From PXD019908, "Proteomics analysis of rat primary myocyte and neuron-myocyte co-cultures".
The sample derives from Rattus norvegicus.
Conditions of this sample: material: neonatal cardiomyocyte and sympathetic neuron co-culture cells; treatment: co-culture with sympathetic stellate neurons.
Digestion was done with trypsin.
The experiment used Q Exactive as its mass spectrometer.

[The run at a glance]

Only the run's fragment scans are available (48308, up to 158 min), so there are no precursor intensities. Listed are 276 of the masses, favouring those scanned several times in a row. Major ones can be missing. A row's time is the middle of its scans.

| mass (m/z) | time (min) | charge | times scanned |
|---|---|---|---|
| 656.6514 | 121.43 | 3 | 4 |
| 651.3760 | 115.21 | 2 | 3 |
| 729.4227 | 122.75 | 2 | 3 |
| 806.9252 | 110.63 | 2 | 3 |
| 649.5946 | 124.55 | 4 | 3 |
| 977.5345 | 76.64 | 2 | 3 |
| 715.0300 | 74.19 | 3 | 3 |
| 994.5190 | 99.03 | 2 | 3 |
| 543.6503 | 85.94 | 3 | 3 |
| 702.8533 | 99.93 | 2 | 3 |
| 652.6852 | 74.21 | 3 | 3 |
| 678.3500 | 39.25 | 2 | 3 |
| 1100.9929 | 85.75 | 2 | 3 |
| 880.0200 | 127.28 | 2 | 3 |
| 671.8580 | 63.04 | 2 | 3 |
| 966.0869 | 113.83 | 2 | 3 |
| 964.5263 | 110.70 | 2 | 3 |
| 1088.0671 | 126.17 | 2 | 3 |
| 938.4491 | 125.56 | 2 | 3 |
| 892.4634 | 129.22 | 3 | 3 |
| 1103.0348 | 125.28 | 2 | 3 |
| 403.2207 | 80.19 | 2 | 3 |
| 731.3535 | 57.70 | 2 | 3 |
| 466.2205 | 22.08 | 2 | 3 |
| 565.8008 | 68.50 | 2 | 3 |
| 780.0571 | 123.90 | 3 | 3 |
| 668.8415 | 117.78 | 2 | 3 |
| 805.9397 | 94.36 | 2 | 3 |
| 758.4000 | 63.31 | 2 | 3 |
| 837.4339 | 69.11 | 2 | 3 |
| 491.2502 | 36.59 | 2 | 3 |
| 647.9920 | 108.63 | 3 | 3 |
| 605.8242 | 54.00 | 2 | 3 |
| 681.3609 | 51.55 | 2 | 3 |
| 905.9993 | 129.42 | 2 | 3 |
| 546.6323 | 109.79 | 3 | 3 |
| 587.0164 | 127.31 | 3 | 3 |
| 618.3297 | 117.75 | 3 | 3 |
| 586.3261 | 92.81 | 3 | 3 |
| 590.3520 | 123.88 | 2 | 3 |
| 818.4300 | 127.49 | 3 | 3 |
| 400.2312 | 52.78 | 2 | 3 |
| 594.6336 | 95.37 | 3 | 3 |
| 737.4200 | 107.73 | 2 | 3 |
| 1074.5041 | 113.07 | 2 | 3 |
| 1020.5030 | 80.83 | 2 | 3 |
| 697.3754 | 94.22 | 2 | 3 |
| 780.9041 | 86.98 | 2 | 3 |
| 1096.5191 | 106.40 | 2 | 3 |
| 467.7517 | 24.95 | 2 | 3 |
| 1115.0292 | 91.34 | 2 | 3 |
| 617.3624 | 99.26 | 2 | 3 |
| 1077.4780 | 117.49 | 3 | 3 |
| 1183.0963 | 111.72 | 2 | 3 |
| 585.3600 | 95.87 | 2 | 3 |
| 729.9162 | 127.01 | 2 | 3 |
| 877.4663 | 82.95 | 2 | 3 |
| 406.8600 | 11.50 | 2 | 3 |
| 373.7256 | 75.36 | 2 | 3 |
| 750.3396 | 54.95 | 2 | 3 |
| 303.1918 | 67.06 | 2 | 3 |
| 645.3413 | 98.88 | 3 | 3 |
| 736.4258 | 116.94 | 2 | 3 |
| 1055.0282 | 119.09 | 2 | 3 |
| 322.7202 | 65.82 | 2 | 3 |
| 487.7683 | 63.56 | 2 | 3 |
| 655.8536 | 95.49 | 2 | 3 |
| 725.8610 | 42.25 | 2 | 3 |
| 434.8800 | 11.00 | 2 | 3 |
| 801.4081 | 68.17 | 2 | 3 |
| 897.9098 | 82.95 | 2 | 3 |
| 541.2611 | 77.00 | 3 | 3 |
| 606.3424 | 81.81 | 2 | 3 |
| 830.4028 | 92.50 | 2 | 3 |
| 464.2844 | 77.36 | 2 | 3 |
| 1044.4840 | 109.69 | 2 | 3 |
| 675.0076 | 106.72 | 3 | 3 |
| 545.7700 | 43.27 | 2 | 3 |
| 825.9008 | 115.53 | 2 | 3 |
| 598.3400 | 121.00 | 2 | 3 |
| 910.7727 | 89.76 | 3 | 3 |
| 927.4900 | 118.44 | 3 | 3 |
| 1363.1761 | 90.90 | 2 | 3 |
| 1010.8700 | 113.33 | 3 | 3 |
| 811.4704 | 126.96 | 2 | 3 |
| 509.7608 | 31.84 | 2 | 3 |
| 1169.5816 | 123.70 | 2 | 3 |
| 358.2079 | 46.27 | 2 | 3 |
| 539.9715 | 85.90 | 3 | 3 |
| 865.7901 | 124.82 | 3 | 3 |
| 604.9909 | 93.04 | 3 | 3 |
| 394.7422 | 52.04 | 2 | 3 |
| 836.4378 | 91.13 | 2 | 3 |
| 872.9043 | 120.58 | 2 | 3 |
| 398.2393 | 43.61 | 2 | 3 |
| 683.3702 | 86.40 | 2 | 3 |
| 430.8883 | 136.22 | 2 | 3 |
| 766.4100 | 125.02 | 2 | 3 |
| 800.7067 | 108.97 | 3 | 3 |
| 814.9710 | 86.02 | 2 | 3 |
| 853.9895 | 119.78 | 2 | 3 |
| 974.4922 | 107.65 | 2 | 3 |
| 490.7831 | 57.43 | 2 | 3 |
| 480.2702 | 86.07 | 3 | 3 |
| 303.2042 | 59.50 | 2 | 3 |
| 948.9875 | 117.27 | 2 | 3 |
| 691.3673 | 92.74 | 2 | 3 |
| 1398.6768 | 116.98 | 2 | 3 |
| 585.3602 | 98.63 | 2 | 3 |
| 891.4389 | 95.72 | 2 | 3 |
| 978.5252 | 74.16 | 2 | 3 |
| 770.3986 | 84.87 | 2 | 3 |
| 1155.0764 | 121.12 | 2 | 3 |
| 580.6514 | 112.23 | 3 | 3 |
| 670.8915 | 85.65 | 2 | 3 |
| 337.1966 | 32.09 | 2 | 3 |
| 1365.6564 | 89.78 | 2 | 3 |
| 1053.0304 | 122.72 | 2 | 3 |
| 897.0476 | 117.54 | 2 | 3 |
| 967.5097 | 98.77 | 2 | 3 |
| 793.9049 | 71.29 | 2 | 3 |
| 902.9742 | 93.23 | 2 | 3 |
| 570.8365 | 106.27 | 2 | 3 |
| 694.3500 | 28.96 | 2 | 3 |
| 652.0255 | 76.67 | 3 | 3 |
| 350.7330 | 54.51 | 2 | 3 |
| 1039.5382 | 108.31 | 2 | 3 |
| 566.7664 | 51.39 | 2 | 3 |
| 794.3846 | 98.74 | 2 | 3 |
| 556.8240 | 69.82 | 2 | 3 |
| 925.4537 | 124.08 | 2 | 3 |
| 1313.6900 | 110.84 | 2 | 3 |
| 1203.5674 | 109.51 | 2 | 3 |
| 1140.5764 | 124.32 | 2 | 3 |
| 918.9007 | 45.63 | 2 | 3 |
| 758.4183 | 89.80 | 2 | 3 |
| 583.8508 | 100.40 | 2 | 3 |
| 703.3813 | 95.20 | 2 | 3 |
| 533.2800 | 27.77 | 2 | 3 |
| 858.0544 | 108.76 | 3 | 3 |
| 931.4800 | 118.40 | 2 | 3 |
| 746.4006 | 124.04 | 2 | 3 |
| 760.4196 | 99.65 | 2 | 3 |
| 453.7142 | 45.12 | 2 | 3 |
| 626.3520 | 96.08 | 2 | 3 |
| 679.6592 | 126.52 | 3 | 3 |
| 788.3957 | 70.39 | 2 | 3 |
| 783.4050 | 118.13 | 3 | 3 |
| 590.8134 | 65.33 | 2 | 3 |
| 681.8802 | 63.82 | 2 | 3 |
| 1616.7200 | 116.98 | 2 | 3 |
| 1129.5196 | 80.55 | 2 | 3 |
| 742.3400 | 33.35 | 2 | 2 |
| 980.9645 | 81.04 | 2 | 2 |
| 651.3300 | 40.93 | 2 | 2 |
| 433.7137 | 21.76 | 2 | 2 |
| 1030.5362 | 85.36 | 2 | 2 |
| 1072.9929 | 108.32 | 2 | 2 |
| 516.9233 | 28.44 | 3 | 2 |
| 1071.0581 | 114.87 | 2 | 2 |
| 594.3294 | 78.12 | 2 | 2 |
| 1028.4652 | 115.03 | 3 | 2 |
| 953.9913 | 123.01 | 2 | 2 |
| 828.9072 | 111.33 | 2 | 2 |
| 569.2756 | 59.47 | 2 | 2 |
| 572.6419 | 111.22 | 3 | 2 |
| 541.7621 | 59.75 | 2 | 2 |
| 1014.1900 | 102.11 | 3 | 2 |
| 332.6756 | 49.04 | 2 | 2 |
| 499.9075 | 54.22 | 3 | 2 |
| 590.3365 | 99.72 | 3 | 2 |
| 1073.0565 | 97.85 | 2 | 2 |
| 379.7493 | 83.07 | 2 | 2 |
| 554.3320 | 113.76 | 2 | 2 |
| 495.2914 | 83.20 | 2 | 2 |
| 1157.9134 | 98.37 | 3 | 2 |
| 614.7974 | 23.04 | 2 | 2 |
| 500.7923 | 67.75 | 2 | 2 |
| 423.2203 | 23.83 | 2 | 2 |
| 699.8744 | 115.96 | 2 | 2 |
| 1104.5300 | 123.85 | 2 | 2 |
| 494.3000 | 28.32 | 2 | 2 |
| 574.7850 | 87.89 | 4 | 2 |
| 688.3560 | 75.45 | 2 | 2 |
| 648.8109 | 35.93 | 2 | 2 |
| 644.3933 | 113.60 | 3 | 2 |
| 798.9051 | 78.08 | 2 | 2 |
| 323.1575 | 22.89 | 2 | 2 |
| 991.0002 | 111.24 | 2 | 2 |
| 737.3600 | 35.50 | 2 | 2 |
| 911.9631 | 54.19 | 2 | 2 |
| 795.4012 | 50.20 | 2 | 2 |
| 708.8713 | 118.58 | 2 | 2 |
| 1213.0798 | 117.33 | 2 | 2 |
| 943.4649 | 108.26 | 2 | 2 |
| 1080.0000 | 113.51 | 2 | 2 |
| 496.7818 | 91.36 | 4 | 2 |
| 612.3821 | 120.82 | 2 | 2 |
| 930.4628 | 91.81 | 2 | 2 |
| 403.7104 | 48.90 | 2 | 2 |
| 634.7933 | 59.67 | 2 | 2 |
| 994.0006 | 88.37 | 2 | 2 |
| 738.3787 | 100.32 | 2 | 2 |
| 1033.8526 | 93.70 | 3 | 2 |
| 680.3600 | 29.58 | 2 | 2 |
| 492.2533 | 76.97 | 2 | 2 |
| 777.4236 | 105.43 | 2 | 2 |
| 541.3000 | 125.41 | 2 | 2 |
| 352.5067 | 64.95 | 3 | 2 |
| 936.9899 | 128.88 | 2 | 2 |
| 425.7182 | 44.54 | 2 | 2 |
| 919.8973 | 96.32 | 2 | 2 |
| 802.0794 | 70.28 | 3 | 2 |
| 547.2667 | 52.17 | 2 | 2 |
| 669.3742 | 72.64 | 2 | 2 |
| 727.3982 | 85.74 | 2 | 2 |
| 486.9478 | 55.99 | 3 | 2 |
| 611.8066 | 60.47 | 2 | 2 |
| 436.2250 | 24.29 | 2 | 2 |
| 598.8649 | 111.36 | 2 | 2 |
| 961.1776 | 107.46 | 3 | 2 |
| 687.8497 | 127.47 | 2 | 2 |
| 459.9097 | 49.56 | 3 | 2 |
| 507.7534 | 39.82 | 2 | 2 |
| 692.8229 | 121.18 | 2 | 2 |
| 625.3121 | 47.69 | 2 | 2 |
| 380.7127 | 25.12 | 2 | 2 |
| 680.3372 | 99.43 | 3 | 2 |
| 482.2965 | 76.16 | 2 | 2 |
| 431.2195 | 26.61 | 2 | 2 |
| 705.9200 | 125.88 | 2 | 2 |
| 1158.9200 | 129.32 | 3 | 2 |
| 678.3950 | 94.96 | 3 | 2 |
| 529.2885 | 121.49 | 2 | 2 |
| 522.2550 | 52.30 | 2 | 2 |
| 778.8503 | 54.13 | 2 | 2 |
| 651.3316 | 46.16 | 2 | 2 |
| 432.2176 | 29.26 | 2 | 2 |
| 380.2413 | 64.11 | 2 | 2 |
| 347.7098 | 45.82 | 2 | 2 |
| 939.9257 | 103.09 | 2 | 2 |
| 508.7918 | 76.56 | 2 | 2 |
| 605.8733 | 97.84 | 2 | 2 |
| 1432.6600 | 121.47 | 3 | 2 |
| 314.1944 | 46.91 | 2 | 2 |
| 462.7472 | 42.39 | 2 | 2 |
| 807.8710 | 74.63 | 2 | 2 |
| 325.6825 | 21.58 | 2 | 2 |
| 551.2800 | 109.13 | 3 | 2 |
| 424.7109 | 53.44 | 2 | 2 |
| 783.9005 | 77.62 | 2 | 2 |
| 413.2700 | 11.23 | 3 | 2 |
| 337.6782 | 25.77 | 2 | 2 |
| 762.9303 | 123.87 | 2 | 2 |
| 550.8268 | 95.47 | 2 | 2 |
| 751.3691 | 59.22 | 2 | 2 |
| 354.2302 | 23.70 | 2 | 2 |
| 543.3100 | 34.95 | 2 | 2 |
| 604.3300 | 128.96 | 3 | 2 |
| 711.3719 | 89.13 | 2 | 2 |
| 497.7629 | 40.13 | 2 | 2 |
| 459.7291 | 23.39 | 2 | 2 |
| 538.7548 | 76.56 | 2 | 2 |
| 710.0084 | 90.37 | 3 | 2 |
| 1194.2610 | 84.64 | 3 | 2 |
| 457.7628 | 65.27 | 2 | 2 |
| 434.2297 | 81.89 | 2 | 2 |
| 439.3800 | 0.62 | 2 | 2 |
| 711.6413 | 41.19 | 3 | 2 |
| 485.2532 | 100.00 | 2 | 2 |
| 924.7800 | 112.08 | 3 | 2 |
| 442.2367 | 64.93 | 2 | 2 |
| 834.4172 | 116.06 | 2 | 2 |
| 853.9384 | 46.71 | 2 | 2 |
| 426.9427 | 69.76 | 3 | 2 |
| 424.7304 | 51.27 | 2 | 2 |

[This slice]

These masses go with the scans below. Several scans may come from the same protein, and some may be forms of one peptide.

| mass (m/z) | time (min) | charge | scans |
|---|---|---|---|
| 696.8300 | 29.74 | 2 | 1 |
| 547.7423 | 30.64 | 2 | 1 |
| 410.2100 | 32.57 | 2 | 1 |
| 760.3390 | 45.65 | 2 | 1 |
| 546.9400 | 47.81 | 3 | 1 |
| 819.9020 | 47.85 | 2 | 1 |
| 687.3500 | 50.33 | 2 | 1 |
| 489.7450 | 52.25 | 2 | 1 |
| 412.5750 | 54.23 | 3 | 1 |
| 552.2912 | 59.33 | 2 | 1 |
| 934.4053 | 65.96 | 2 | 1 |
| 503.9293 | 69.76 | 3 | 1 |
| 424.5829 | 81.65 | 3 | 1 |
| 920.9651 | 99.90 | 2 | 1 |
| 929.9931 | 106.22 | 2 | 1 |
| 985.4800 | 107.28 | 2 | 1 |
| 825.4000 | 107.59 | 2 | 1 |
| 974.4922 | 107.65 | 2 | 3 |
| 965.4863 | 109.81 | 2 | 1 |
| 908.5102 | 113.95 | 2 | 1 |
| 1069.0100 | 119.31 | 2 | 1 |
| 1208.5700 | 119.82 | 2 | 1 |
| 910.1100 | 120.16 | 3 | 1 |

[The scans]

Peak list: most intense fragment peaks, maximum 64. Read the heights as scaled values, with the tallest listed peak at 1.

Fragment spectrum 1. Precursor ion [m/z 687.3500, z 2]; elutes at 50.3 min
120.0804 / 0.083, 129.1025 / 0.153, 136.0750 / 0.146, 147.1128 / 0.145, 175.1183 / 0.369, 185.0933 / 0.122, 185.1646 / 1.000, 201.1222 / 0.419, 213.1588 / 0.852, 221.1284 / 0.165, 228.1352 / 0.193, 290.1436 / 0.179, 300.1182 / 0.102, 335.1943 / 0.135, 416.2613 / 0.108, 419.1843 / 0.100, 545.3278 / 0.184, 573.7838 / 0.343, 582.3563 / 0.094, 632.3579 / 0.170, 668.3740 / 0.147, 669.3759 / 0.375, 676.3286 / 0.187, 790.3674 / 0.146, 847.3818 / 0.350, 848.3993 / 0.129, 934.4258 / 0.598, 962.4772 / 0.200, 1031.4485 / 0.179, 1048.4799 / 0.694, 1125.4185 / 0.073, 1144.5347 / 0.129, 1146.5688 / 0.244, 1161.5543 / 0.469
Peak labels: y1 +R = 175.1183; y2 +D = 290.1436; y3 +E = 419.1843; y6 +GTV = 676.3286; y7 +N = 790.3674; y8 +G = 847.3818; y9 +S = 934.4258; y10 +N = 1048.4799; y11 +I = 1161.5543; b2 +LV = 213.1588; y10-NH3 = 1031.4485; y11-NH3 = 1144.5347; a2 = 185.1646; int TV = 201.1222; int IN = 228.1352
Interpretation: LVINSGNGTVEDR, 0.90
Probable co-eluting peptide: DIPSDSQSPISTK [z=2] - y1 = 147.1128; y3 = 335.1943; y5 = 545.3278; y6 = 632.3579; y9 = 962.4772

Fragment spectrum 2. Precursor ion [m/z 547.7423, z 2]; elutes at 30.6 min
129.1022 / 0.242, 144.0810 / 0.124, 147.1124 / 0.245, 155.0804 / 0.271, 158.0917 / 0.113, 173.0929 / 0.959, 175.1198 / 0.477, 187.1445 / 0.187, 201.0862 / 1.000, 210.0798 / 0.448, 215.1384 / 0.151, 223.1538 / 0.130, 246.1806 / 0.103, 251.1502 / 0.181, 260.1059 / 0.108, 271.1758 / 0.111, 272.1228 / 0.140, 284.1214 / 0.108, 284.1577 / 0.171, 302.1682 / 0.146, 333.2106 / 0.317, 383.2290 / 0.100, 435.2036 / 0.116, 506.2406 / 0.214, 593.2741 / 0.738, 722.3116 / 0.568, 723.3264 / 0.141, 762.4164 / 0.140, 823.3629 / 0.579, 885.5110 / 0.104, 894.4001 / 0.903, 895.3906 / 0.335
Peak labels: y1 +R = 175.1198; y3 +ME = 435.2036; y4 +A = 506.2406; y5 +S = 593.2741; y6 +E = 722.3116; y7 +T = 823.3629; y8 +A = 894.4001; b2 +AE = 201.0862; b3 +A = 272.1228; y1-NH3 = 158.0917; a2 = 173.0929
Interpretation: AEATESAMER, 0.99

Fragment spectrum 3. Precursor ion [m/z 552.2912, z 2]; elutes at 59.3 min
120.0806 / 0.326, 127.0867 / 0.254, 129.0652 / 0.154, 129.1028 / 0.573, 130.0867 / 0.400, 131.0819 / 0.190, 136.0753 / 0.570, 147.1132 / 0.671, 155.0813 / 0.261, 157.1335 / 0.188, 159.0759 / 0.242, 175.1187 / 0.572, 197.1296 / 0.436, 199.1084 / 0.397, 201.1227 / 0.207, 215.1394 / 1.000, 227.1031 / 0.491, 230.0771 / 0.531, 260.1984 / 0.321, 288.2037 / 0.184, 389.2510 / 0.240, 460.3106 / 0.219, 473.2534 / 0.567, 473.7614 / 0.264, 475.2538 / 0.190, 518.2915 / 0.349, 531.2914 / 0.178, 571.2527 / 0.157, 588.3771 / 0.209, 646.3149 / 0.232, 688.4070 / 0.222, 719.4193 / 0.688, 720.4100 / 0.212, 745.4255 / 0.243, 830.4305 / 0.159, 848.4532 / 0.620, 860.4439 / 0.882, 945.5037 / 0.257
Peak labels: y1 +K = 147.1132; y2 +L = 260.1984; y4 +TV = 460.3106; y5 +Q = 588.3771; y6 +M = 719.4193; y7 +E = 848.4532; y8 +P = 945.5037; y8²⁺ = 473.2534; b2 +TG = 159.0759; y1-H2O = 129.1028; y1-NH3 = 130.0867; y7-H2O = 830.4305; a2 = 131.0819
Interpretation: TGPEMQTVLK, 0.99

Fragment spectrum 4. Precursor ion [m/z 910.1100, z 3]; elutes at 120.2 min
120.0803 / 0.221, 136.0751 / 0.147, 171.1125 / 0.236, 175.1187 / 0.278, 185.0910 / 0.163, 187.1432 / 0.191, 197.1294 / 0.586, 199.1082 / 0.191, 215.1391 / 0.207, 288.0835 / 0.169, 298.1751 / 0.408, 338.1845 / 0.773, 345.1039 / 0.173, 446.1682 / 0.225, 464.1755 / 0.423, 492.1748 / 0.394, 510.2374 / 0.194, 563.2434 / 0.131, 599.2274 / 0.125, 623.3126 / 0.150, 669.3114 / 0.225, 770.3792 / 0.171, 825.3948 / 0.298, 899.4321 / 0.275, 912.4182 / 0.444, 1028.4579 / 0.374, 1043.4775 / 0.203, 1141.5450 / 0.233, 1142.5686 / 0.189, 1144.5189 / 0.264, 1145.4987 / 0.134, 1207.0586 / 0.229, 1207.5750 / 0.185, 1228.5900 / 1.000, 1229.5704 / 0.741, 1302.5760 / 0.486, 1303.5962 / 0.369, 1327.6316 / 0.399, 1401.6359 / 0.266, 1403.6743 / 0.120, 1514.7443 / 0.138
Peak labels: -
Interpretation: none found

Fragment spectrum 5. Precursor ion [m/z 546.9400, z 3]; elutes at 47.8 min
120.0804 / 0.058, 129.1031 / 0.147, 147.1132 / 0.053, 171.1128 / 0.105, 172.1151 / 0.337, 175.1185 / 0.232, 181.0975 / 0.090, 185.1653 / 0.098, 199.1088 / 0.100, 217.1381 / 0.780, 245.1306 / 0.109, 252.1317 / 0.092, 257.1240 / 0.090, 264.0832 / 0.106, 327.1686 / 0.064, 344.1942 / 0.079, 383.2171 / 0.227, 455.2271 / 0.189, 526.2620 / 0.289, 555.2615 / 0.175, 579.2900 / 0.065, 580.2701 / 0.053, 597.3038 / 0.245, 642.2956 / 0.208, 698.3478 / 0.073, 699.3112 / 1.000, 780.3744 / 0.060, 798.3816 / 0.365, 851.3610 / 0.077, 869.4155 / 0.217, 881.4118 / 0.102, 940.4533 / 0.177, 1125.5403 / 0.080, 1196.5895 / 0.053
Peak labels: y1 +R = 175.1185; y3 +AH = 383.2171; y5 +GD = 555.2615; y6 +S = 642.2956; y7 +G = 699.3112; y8 +V = 798.3816; y9 +A = 869.4155; y10 +A = 940.4533; y12 +GQ = 1125.5403; y13 +A = 1196.5895; b2 +ML = 245.1306; y8-H2O = 780.3744; a2 = 217.1381; int AV = 171.1128; int PT-H2O = 181.0975; int PT = 199.1088; int AGQ = 257.1240; int PTAGQ = 455.2271; int PTAGQA = 526.2620
Interpretation: MLPTAGQAAVGSGDAHR, 0.99

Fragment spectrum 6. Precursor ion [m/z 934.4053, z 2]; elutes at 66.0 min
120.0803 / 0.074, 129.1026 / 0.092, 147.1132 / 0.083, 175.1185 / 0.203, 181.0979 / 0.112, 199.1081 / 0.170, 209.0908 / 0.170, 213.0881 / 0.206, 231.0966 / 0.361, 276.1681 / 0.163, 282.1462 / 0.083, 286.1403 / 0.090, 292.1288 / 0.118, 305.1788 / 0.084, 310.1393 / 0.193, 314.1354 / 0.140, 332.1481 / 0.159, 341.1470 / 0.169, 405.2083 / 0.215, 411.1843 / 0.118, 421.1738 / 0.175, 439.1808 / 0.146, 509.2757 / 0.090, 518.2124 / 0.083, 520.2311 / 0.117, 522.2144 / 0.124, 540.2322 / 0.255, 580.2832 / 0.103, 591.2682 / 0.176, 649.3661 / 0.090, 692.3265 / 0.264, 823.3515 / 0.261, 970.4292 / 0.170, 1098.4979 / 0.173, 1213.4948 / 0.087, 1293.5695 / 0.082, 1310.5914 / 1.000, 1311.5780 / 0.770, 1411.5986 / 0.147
Peak labels: y1 +R = 175.1185; y2 +T = 276.1681; y3 +E = 405.2083; y4 +D = 520.2311; y5 +A = 591.2682; y6 +T = 692.3265; y7 +M = 823.3515; y8 +F = 970.4292; y9 +Q = 1098.4979; y10 +D = 1213.4948; y11 +P = 1310.5914; y12 +T = 1411.5986; b2-H2O = 209.0908; b3-H2O = 310.1393; b4-H2O = 439.1808; b5-H2O = 540.2322; a2 = 199.1081; int PD = 213.0881; int TE = 231.0966; int TPD = 314.1354; int PDQ = 341.1470; immonium F = 120.0803
Interpretation: EPTETPDQFMTADETR, 0.99

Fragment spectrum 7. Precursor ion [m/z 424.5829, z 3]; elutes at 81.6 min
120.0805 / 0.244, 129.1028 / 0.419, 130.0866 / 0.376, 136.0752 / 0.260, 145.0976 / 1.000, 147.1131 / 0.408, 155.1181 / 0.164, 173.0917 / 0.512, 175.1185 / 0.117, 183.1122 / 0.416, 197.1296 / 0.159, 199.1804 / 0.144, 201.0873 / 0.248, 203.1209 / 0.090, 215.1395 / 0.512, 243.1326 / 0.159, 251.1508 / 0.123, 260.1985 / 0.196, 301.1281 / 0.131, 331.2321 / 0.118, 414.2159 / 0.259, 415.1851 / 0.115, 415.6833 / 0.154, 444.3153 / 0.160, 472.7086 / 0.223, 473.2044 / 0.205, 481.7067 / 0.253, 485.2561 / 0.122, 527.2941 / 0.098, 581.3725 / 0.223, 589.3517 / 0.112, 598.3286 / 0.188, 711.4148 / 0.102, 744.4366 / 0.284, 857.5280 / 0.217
Peak labels: y1 +K = 147.1131; y2 +L = 260.1985; y3 +A = 331.2321; y4 +L = 444.3153; y5 +H = 581.3725; y6 +Y = 744.4366; y7 +L = 857.5280; b2 +TA = 173.0917; y1-H2O = 129.1028; y1-NH3 = 130.0866; a2 = 145.0976; int AE = 201.0873; int EI-CO = 215.1395; int EI = 243.1326; int HL = 251.1508; int YH = 301.1281; int ILYH = 527.2941; immonium Y = 136.0752
Interpretation: TAEILYHLALK, 0.99

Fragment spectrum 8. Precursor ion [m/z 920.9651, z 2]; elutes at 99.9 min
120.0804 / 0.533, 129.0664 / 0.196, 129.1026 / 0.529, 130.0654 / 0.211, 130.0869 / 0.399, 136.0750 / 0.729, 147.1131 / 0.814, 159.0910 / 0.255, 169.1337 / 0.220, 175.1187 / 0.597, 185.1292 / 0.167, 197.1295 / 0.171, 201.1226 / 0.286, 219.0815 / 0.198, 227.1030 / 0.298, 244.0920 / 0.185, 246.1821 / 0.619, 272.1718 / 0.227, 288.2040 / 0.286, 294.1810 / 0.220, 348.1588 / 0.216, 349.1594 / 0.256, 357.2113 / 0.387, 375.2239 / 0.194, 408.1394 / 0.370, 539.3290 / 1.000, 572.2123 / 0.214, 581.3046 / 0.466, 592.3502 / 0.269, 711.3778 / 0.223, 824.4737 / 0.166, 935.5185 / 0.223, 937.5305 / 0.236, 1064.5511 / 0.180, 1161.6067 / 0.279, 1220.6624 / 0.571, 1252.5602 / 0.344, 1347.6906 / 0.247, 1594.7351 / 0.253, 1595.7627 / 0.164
Peak labels: y1 +R = 175.1187; y2 +P = 272.1718; y5 +PVA = 539.3290; y7 +GD = 711.3778; b3 +YED = 408.1394; immonium Y = 136.0750; immonium W = 159.0910
Interpretation: YEDVNPWLLGDPVAPR, 0.99

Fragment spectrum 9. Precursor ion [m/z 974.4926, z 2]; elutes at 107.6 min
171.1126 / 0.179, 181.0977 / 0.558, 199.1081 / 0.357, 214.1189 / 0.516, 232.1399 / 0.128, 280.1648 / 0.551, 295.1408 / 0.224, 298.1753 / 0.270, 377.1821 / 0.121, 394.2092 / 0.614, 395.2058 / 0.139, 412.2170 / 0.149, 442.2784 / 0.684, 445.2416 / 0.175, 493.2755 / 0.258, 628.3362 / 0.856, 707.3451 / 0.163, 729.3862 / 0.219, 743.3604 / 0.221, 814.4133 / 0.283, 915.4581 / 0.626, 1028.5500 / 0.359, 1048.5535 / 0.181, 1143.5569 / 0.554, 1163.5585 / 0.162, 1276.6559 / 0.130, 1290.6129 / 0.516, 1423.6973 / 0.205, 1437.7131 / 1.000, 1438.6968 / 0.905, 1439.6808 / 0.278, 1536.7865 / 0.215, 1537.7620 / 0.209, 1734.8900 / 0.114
Peak labels: y2 +GR = 232.1399; y4 +PL = 442.2784; y6 +GE = 628.3362; y7 +D = 743.3604; y8 +A = 814.4133; y9 +T = 915.4581; y10 +I = 1028.5500; y11 +D = 1143.5569; y12 +F = 1290.6129; y13 +F = 1437.7131; y14 +V = 1536.7865; y16 +PT = 1734.8900; b2 +VN = 214.1189; b4 +PT = 412.2170; b4-H2O = 394.2092; b5-H2O = 493.2755; int LG = 171.1126; int PT-H2O = 181.0977; int PT = 199.1081; int PTV-H2O = 280.1648; int PTV = 298.1753; int PTVFFD = 707.3451
Interpretation: VNPTVFFDITADGEPLGR, 0.99

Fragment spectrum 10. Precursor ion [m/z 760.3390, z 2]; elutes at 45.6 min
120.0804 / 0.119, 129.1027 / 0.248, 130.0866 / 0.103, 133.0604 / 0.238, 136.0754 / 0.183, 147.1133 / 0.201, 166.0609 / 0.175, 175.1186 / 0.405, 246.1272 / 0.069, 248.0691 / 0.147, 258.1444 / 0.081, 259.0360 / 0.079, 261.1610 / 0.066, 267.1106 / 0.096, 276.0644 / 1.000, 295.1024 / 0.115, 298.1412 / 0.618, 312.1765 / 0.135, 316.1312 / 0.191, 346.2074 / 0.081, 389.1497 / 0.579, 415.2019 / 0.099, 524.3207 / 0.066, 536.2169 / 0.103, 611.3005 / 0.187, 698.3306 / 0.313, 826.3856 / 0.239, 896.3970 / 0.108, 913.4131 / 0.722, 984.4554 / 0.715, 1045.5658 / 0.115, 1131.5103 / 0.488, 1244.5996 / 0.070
Peak labels: y1 +R = 175.1186; y2 +H = 312.1765; y5 +GNQ = 611.3005; y6 +S = 698.3306; y7 +Q = 826.3856; y8 +S = 913.4131; y9 +A = 984.4554; y10 +F = 1131.5103; y11 +L = 1244.5996; b2 +DC[Carbamidomethyl] = 276.0644; b3 +L = 389.1497; b4 +F = 536.2169; y8-NH3 = 896.3970; a2 = 248.0691; int LF = 261.1610; immonium F = 120.0804
Interpretation: DC[Carbamidomethyl]LFASQSGNQHR, 0.99

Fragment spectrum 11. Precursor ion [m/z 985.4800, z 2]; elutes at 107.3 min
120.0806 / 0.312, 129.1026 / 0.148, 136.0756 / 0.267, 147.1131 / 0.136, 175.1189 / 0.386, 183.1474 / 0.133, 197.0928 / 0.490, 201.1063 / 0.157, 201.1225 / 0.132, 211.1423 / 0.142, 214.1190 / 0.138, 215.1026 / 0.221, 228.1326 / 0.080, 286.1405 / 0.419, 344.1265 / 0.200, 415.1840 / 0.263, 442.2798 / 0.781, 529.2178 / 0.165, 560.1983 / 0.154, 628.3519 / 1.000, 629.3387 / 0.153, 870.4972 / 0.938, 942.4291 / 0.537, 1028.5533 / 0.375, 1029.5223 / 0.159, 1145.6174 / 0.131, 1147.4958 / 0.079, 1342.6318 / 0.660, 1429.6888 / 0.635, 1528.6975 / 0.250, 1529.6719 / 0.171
Peak labels: -
Interpretation: none found

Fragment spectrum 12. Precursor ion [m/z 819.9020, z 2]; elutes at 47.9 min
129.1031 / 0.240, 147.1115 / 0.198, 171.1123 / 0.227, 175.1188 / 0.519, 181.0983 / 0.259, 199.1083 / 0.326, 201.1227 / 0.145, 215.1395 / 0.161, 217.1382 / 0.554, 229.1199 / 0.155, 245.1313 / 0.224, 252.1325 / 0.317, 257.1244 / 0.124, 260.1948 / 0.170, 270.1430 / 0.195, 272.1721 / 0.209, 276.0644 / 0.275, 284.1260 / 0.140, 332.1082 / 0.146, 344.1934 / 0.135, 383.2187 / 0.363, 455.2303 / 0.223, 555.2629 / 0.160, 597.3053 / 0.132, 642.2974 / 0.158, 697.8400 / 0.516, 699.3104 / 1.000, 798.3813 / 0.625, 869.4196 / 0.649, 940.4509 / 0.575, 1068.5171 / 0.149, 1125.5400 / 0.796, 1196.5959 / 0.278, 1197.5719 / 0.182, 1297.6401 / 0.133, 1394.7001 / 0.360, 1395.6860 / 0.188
The same neutral mass as scan 5, at another charge and at about the same time. Shared peaks include that scan's y5, y6, y7, y8, y9, y10, y12 and y13.
Peak labels: y1 +R = 175.1188; y3 +AH = 383.2187; y5 +GD = 555.2629; y6 +S = 642.2974; y7 +G = 699.3104; y8 +V = 798.3813; y9 +A = 869.4196; y10 +A = 940.4509; y11 +Q = 1068.5171; y12 +G = 1125.5400; y13 +A = 1196.5959; y14 +T = 1297.6401; y15 +P = 1394.7001; y15²⁺ = 697.8400; b2 +ML = 245.1313; a2 = 217.1382; int AV = 171.1123; int PT-H2O = 181.0983; int PT = 199.1083; int PTA-H2O = 252.1325; int AGQ = 257.1244; int PTA = 270.1430
Interpretation: MLPTAGQAAVGSGDAHR, 0.99

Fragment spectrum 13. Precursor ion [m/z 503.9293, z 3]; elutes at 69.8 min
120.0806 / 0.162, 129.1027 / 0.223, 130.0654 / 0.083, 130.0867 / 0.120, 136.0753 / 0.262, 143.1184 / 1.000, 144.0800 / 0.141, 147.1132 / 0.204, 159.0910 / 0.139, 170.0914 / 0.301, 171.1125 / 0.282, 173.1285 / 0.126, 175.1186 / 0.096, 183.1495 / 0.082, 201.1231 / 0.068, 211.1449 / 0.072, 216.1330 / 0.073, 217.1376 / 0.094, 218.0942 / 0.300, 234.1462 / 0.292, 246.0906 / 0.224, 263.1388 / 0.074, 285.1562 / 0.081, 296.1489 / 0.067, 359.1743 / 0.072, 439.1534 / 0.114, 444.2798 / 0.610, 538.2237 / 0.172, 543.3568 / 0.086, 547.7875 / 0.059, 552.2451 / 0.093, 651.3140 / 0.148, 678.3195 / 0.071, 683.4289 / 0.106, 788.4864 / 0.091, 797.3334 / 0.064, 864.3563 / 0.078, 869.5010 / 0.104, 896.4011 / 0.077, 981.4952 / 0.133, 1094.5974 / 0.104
Peak labels: y1 +K = 147.1132; y2 +S = 234.1462; y4 +PL = 444.2798; y5 +V = 543.3568; y9 = 981.4952; y10 +L = 1094.5974; y10²⁺ = 547.7875; b2 +AV = 171.1125; b3 +N = 285.1562; y1-H2O = 129.1027; y1-NH3 = 130.0867; y2-H2O = 216.1330; a2 = 143.1184; int LS-CO = 173.1285; int PL-CO = 183.1495; int LS = 201.1231; int PL = 211.1449; int NM-CO = 218.0942; int NM = 246.0906; int NML = 359.1743
Interpretation: AVNMLDADHVPLSK, 0.99

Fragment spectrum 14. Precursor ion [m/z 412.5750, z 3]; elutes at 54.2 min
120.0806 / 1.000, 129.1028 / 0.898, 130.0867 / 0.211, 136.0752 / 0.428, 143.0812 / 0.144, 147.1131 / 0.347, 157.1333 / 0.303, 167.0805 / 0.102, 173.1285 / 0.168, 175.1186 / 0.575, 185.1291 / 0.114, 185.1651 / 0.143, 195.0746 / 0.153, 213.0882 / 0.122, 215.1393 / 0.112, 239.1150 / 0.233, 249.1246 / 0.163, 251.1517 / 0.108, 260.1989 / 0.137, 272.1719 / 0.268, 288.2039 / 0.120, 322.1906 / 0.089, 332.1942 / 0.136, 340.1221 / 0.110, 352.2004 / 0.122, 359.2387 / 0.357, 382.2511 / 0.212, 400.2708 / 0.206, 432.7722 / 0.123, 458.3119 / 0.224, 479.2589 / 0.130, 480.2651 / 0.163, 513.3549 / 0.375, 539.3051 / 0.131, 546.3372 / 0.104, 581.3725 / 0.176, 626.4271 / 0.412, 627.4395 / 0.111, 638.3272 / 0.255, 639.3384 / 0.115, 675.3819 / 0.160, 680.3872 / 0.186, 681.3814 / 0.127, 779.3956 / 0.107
Peak labels: y1 +R = 175.1186; y2 +P = 272.1719; y3 +K = 400.2708; y4 +I = 513.3549; y5 +L = 626.4271; y6²⁺ +H = 382.2511; y7²⁺ +T = 432.7722; int LTH = 352.2004
Interpretation: EELTHLIKPR, 0.99

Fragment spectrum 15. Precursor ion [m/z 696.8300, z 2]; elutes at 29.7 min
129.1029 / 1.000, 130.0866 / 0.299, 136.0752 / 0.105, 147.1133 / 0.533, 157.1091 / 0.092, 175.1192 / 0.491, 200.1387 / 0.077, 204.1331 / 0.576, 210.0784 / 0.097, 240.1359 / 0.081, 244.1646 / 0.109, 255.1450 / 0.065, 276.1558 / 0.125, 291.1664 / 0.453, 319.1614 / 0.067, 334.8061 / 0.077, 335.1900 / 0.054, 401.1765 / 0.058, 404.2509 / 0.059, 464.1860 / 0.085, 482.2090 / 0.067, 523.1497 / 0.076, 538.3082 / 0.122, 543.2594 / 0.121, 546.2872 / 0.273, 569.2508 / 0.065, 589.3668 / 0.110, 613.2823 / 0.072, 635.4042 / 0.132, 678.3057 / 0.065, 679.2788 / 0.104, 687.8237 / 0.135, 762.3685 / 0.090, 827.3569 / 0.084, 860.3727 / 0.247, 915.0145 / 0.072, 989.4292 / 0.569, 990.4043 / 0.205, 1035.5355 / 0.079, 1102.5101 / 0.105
Peak labels: y1 +K = 147.1133; y2 +G = 204.1331; y3 +S = 291.1664; y4 +L = 404.2509; b5 = 543.2594; b8 +STE = 860.3727; b9 +E = 989.4292; b10 +L = 1102.5101; y1-H2O = 129.1029; y1-NH3 = 130.0866; p-H2O²⁺ = 687.8237
Interpretation: RPSSDSTEELSGK, 0.99

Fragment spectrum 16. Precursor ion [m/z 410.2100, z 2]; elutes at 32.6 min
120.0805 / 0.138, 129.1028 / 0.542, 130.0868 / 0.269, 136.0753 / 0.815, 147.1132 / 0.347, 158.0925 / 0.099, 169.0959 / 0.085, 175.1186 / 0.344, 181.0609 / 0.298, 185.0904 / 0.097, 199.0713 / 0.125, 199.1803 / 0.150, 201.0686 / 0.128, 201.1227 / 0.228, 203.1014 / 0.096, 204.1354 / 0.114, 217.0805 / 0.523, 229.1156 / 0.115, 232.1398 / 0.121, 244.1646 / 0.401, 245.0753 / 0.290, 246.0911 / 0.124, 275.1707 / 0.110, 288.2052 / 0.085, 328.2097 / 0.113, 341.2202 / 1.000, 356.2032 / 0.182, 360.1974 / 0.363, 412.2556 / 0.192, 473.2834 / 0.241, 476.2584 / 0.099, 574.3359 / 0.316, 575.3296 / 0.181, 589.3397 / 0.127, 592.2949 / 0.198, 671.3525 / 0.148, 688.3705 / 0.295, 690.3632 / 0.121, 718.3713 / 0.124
Peak labels: y1 +R = 175.1186; y3 +AN = 360.1974; y4 +L = 473.2834; y5 +T = 574.3359; y6 +N = 688.3705; b2 +MN = 246.0911; y1-NH3 = 158.0925; y6-NH3 = 671.3525
Interpretation: MNTLANR, 0.99

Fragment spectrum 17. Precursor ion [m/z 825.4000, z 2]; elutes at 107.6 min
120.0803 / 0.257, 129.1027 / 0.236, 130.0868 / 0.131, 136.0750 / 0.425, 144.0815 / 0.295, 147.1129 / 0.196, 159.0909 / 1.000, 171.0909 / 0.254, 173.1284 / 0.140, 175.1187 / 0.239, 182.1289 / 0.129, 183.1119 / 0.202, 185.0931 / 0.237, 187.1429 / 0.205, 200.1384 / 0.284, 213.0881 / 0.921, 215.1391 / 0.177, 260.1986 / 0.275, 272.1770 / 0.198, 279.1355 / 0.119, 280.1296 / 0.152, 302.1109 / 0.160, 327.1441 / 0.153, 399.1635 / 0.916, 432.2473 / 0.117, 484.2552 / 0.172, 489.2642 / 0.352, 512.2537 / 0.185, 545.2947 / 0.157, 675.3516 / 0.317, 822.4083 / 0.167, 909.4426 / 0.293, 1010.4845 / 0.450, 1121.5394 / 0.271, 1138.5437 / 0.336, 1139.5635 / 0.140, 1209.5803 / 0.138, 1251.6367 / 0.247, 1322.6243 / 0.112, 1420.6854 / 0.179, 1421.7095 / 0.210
Peak labels: y1 +K = 147.1129; y2 +L = 260.1986; y4 +GD = 432.2473; y5 +G = 489.2642; y6 +W = 675.3516; y7 +F = 822.4083; y8 +S = 909.4426; y9 +T = 1010.4845; y10 +Q = 1138.5437; y11 +L = 1251.6367; b2 +PD = 213.0881; b3 +W = 399.1635; b4 +L = 512.2537; y1-H2O = 129.1027; y1-NH3 = 130.0868; y10-NH3 = 1121.5394; y12-NH3 = 1420.6854; a2 = 185.0931; a4 = 484.2552; int DW = 302.1109; immonium F = 120.0803; immonium W = 159.0909
Interpretation: PDWLQTSFWGGDLK, 0.99

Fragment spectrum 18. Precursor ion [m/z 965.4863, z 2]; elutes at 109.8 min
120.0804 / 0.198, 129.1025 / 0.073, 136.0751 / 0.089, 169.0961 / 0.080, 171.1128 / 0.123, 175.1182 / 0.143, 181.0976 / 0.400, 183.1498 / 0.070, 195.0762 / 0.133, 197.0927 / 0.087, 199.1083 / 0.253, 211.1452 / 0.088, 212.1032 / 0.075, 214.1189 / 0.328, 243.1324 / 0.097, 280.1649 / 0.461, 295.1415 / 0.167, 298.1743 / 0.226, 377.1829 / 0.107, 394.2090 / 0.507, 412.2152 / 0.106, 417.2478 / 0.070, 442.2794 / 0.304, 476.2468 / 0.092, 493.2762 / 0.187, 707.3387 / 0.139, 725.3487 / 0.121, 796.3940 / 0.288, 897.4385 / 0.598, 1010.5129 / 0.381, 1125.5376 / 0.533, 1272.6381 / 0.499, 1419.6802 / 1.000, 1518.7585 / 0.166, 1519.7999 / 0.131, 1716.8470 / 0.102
Compared with scan 9, the neutral mass is about 18.01 Da lighter. Recurring here: that scan's b2, b4 and y4. Shifted by that mass: that scan's y7 to 725.3487, y8 to 796.3940, y9 to 897.4385, y11 to 1125.5376, y13 to 1419.6802.
Peak labels: y1 +R = 175.1182; y4 +PLG = 442.2794; y7 +D[Dehydrated]GE = 725.3487; y8 +A = 796.3940; y9 +T = 897.4385; y10 +I = 1010.5129; y11 +D = 1125.5376; y12 +F = 1272.6381; y13 +F = 1419.6802; y14 +V = 1518.7585; y16 +PT = 1716.8470; b2 +VN = 214.1189; b4 +PT = 412.2152; y7-H2O = 707.3387; b2-NH3 = 197.0927; b4-H2O = 394.2090; b5-H2O = 493.2762; int LG = 171.1128; int PT-H2O = 181.0976; int PL-CO = 183.1498; int PT = 199.1083; int PL = 211.1452; int NP = 212.1032; int PTV-H2O = 280.1649; int FF = 295.1415; int PTV = 298.1743; immonium F = 120.0804
Interpretation: VNPTVFFDITAD[Dehydrated]GEPLGR, 0.80; VNPTVFFDITADGE[Dehydrated]PLGR, 0.05; none of these, 0.15
Too few site-determining ions to place the modification firmly.

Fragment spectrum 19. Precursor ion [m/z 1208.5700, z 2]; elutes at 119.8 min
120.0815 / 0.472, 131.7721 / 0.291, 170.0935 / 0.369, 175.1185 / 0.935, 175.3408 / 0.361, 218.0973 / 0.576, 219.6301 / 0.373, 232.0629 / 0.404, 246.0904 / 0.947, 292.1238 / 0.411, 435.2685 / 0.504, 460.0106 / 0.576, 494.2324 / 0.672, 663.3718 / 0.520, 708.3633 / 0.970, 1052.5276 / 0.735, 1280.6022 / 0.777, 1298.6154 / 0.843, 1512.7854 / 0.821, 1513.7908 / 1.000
Peak labels: y1 +R = 175.1185; y4 +GFD = 494.2324; y6 +TL = 708.3633; y11 = 1298.6154; y13 +TI = 1512.7854; b2 +NM = 246.0904; y11-H2O = 1280.6022; a2 = 218.0973; immonium F = 120.0815; y13 isotope = 1513.7908
Interpretation: NMVDSGDAITIENSFLTLGFDR selected as M+1, 0.80; N[Deamidated]MVDSGDAITIENSFLTLGFDR, 0.10
The 1 Da shift has two readings: isotope or deamidation.

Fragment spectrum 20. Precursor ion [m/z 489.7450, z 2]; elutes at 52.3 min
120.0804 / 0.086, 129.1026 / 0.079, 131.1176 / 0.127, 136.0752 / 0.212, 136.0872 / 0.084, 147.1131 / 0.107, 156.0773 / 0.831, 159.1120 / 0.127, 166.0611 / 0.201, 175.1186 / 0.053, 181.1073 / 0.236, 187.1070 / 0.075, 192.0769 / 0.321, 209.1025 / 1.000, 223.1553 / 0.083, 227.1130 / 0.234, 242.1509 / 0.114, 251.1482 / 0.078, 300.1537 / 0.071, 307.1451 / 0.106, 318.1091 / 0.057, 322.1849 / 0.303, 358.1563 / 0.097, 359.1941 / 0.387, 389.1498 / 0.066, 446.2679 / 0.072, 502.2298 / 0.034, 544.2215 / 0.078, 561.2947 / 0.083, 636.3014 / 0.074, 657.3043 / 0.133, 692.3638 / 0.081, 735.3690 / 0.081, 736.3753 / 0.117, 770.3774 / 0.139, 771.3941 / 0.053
Peak labels: y1 +R = 175.1186; y5 = 657.3043; y6 +L = 770.3774; b2 +AH = 209.1025; b3 +L = 322.1849; a2 = 181.1073; immonium F = 120.0804; immonium Y = 136.0752
Interpretation: AHLFYDGR, 0.85; none of these, 0.15

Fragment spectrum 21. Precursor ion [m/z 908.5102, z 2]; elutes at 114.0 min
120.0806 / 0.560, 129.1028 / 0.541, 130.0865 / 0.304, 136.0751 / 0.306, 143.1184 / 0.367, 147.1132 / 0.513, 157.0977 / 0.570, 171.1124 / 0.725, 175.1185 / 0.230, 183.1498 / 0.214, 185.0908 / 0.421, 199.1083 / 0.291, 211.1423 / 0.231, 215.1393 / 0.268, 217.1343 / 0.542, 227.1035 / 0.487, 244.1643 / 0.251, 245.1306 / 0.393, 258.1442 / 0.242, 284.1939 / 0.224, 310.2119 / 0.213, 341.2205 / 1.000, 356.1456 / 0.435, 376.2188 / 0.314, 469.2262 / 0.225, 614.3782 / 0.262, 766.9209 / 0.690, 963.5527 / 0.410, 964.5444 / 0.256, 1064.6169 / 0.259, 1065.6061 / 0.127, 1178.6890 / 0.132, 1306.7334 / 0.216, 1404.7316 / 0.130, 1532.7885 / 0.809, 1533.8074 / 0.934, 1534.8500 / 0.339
Peak labels: y1 +K = 147.1132; y3 +TQ = 376.2188; y8 = 963.5527; y9 +T = 1064.6169; y11 +EL = 1306.7334; y13 +PE = 1532.7885; y13²⁺ = 766.9209; b2 +GL = 171.1124; b3 +L = 284.1939; y1-H2O = 129.1028; y1-NH3 = 130.0865; y2-NH3 = 258.1442; a2 = 143.1184; int PEE = 356.1456
Interpretation: GLLPEELTPLILETQK and a sodium ion in place of a proton (+21.982 Da), position not fixed by the fragments, 0.40; none of these, 0.60

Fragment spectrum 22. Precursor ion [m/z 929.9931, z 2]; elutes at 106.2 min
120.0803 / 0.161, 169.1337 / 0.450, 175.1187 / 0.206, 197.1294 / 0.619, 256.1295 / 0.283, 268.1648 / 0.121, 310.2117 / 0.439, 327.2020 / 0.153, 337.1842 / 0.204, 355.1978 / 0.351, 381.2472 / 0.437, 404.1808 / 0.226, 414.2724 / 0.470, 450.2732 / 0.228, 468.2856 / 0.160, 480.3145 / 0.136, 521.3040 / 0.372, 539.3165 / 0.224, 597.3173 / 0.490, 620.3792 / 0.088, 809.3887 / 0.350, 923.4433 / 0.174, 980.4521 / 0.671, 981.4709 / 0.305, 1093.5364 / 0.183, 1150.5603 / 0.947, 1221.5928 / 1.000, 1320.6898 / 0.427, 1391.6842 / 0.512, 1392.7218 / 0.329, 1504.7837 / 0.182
Peak labels: y1 +R = 175.1187; y4 +QFF = 597.3173; y6 +PD = 809.3887; y7 +N = 923.4433; y8 +G = 980.4521; y9 +L = 1093.5364; y10 +G = 1150.5603; y11 +A = 1221.5928; y12 +V = 1320.6898; y13 +A = 1391.6842; y14 +I = 1504.7837; b3 +SAP = 256.1295; b4 +V = 355.1978; b5 +I = 468.2856; b6 +A = 539.3165; b4-H2O = 337.1842; b5-H2O = 450.2732; b6-H2O = 521.3040; b7-H2O = 620.3792; a4 = 327.2020; int PV-CO = 169.1337; int PV = 197.1294; int APV = 268.1648; int PVI = 310.2117; int APVI = 381.2472; int PVIAV = 480.3145; immonium F = 120.0803
Interpretation: SAPVIAVAGLGNPDQFFR, 0.99

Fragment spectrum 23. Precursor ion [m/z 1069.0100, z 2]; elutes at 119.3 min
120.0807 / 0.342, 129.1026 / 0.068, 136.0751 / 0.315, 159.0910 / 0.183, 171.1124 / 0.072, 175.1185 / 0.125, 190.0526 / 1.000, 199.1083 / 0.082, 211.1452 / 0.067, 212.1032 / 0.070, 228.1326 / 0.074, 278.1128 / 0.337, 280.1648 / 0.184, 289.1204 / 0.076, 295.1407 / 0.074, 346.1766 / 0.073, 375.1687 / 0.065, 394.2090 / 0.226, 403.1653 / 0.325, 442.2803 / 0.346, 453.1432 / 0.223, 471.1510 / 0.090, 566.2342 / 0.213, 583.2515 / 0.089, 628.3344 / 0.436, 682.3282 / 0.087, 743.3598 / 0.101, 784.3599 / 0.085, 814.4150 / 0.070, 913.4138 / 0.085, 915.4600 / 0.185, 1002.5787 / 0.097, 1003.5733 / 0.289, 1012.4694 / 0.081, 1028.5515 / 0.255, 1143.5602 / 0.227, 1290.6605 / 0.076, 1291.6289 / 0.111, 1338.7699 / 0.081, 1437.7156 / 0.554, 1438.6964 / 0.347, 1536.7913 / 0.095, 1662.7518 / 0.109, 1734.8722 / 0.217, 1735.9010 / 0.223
Relative to scan 9, the neutral mass is about 189.03 Da heavier. The peaks in common include that scan's y7, y8, y9, y10, y11, y13, y14 and y16.
Peak labels: y1 +R = 175.1185; y4 +PLG = 442.2803; y6 +GE = 628.3344; y7 +D = 743.3598; y8 +A = 814.4150; y9 +T = 915.4600; y10 +I = 1028.5515; y11 +D = 1143.5602; y13 +FF = 1437.7156; y14 +V = 1536.7913; y16 +PT = 1734.8722; b1 +[Acetyl]-M[Oxidation] = 190.0526; b2 +V = 289.1204; b3 +N = 403.1653; b5-H2O = 583.2515; b6-H2O = 682.3282; a3 = 375.1687; int LG = 171.1124; int PT = 199.1083; int PL = 211.1452; int NP = 212.1032; immonium F = 120.0807
Interpretation: [Acetyl]-M[Oxidation]VNPTVFFDITADGEPLGR, 0.90

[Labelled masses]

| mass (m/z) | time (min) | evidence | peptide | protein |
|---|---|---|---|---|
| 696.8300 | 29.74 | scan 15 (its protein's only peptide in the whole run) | RPSSDSTEELSGK | Micall2 (rests on one peptide) |
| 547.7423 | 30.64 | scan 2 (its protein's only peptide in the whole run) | AEATESAMER | Hnrnpa2b1 (rests on one peptide) |
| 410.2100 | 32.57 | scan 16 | MNTLANR | Gosr1 |
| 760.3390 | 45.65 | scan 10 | DC[Carbamidomethyl]LFASQSGNQHR | Man2a1 |
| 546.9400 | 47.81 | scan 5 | MLPTAGQAAVGSGDAHR | Pkp2 |
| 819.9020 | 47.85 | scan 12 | MLPTAGQAAVGSGDAHR | Pkp2 |
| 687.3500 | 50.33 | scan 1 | LVINSGNGTVEDR | Cd44 |
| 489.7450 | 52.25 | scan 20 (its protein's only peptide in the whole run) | AHLFYDGR | Chrna4 (rests on one peptide) |
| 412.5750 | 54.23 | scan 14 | EELTHLIKPR | Ccdc141 |
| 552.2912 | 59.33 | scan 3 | TGPEMQTVLK | Minpp1 |
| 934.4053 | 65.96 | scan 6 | EPTETPDQFMTADETR | Cd44 |
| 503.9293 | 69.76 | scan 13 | AVNMLDADHVPLSK | Pkp2 (or a close relative) |
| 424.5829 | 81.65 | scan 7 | TAEILYHLALK | Man2a1 |
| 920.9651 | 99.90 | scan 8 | YEDVNPWLLGDPVAPR | Minpp1 |
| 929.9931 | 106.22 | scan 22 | SAPVIAVAGLGNPDQFFR | Dpp7 |
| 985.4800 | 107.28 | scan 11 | unlabelled | - |
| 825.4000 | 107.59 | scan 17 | PDWLQTSFWGGDLK | Dpp7 |
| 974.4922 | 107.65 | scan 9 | VNPTVFFDITADGEPLGR | Ppia |
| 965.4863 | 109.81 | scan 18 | VNPTVFFDITAD[Dehydrated]GEPLGR (site uncertain) | Ppia |
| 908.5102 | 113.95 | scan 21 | GLLPEELTPLILETQK with a sodium ion in place of a proton (+21.982 Da) (unlocalised) (only a guess) | Etfa, if the peptide is right |
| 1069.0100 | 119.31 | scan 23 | [Acetyl]-M[Oxidation]VNPTVFFDITADGEPLGR | Ppia |
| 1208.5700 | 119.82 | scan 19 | NMVDSGDAITIENSFLTLGFDR selected as M+1 (uncertain) | Man2a1 |
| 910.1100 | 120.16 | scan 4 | unlabelled | - |

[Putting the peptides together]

- Scans 1 and 6: 2 peptides of CD44 antigen (Cd44, P26051). These scans cover residues 443-455 and 477-492 of its 503 residues.
- Scans 3 and 8: 2 peptides of Multiple inositol polyphosphate phosphatase 1 (Minpp1, O35217). These scans cover residues 53-68 and 248-257 of its 481 residues.
- Scans 5, 12 and 13: 2 peptides of Isoform 2 of Plakophilin-2 (Pkp2, F1M7L9-2). These scans cover residues 276-292 and 314-327 of its 795 residues. 1 of the peptides could also come from a close relative.
- Scans 7, 10 and 19: 3 peptides of Alpha-mannosidase 2 (Man2a1, P28494). These scans cover residues 114-126, 526-536 and 751-772 of its 1148 residues.
- Scans 9, 18 and 23: 2 peptides of Peptidyl-prolyl cis-trans isomerase A (Ppia, P10111). These scans cover residues 1-19 of its 164 residues.
- Scans 17 and 22: 2 peptides of Dipeptidyl peptidase 2 (Dpp7, Q9EPB1). These scans cover residues 196-213 and 402-415 of its 500 residues.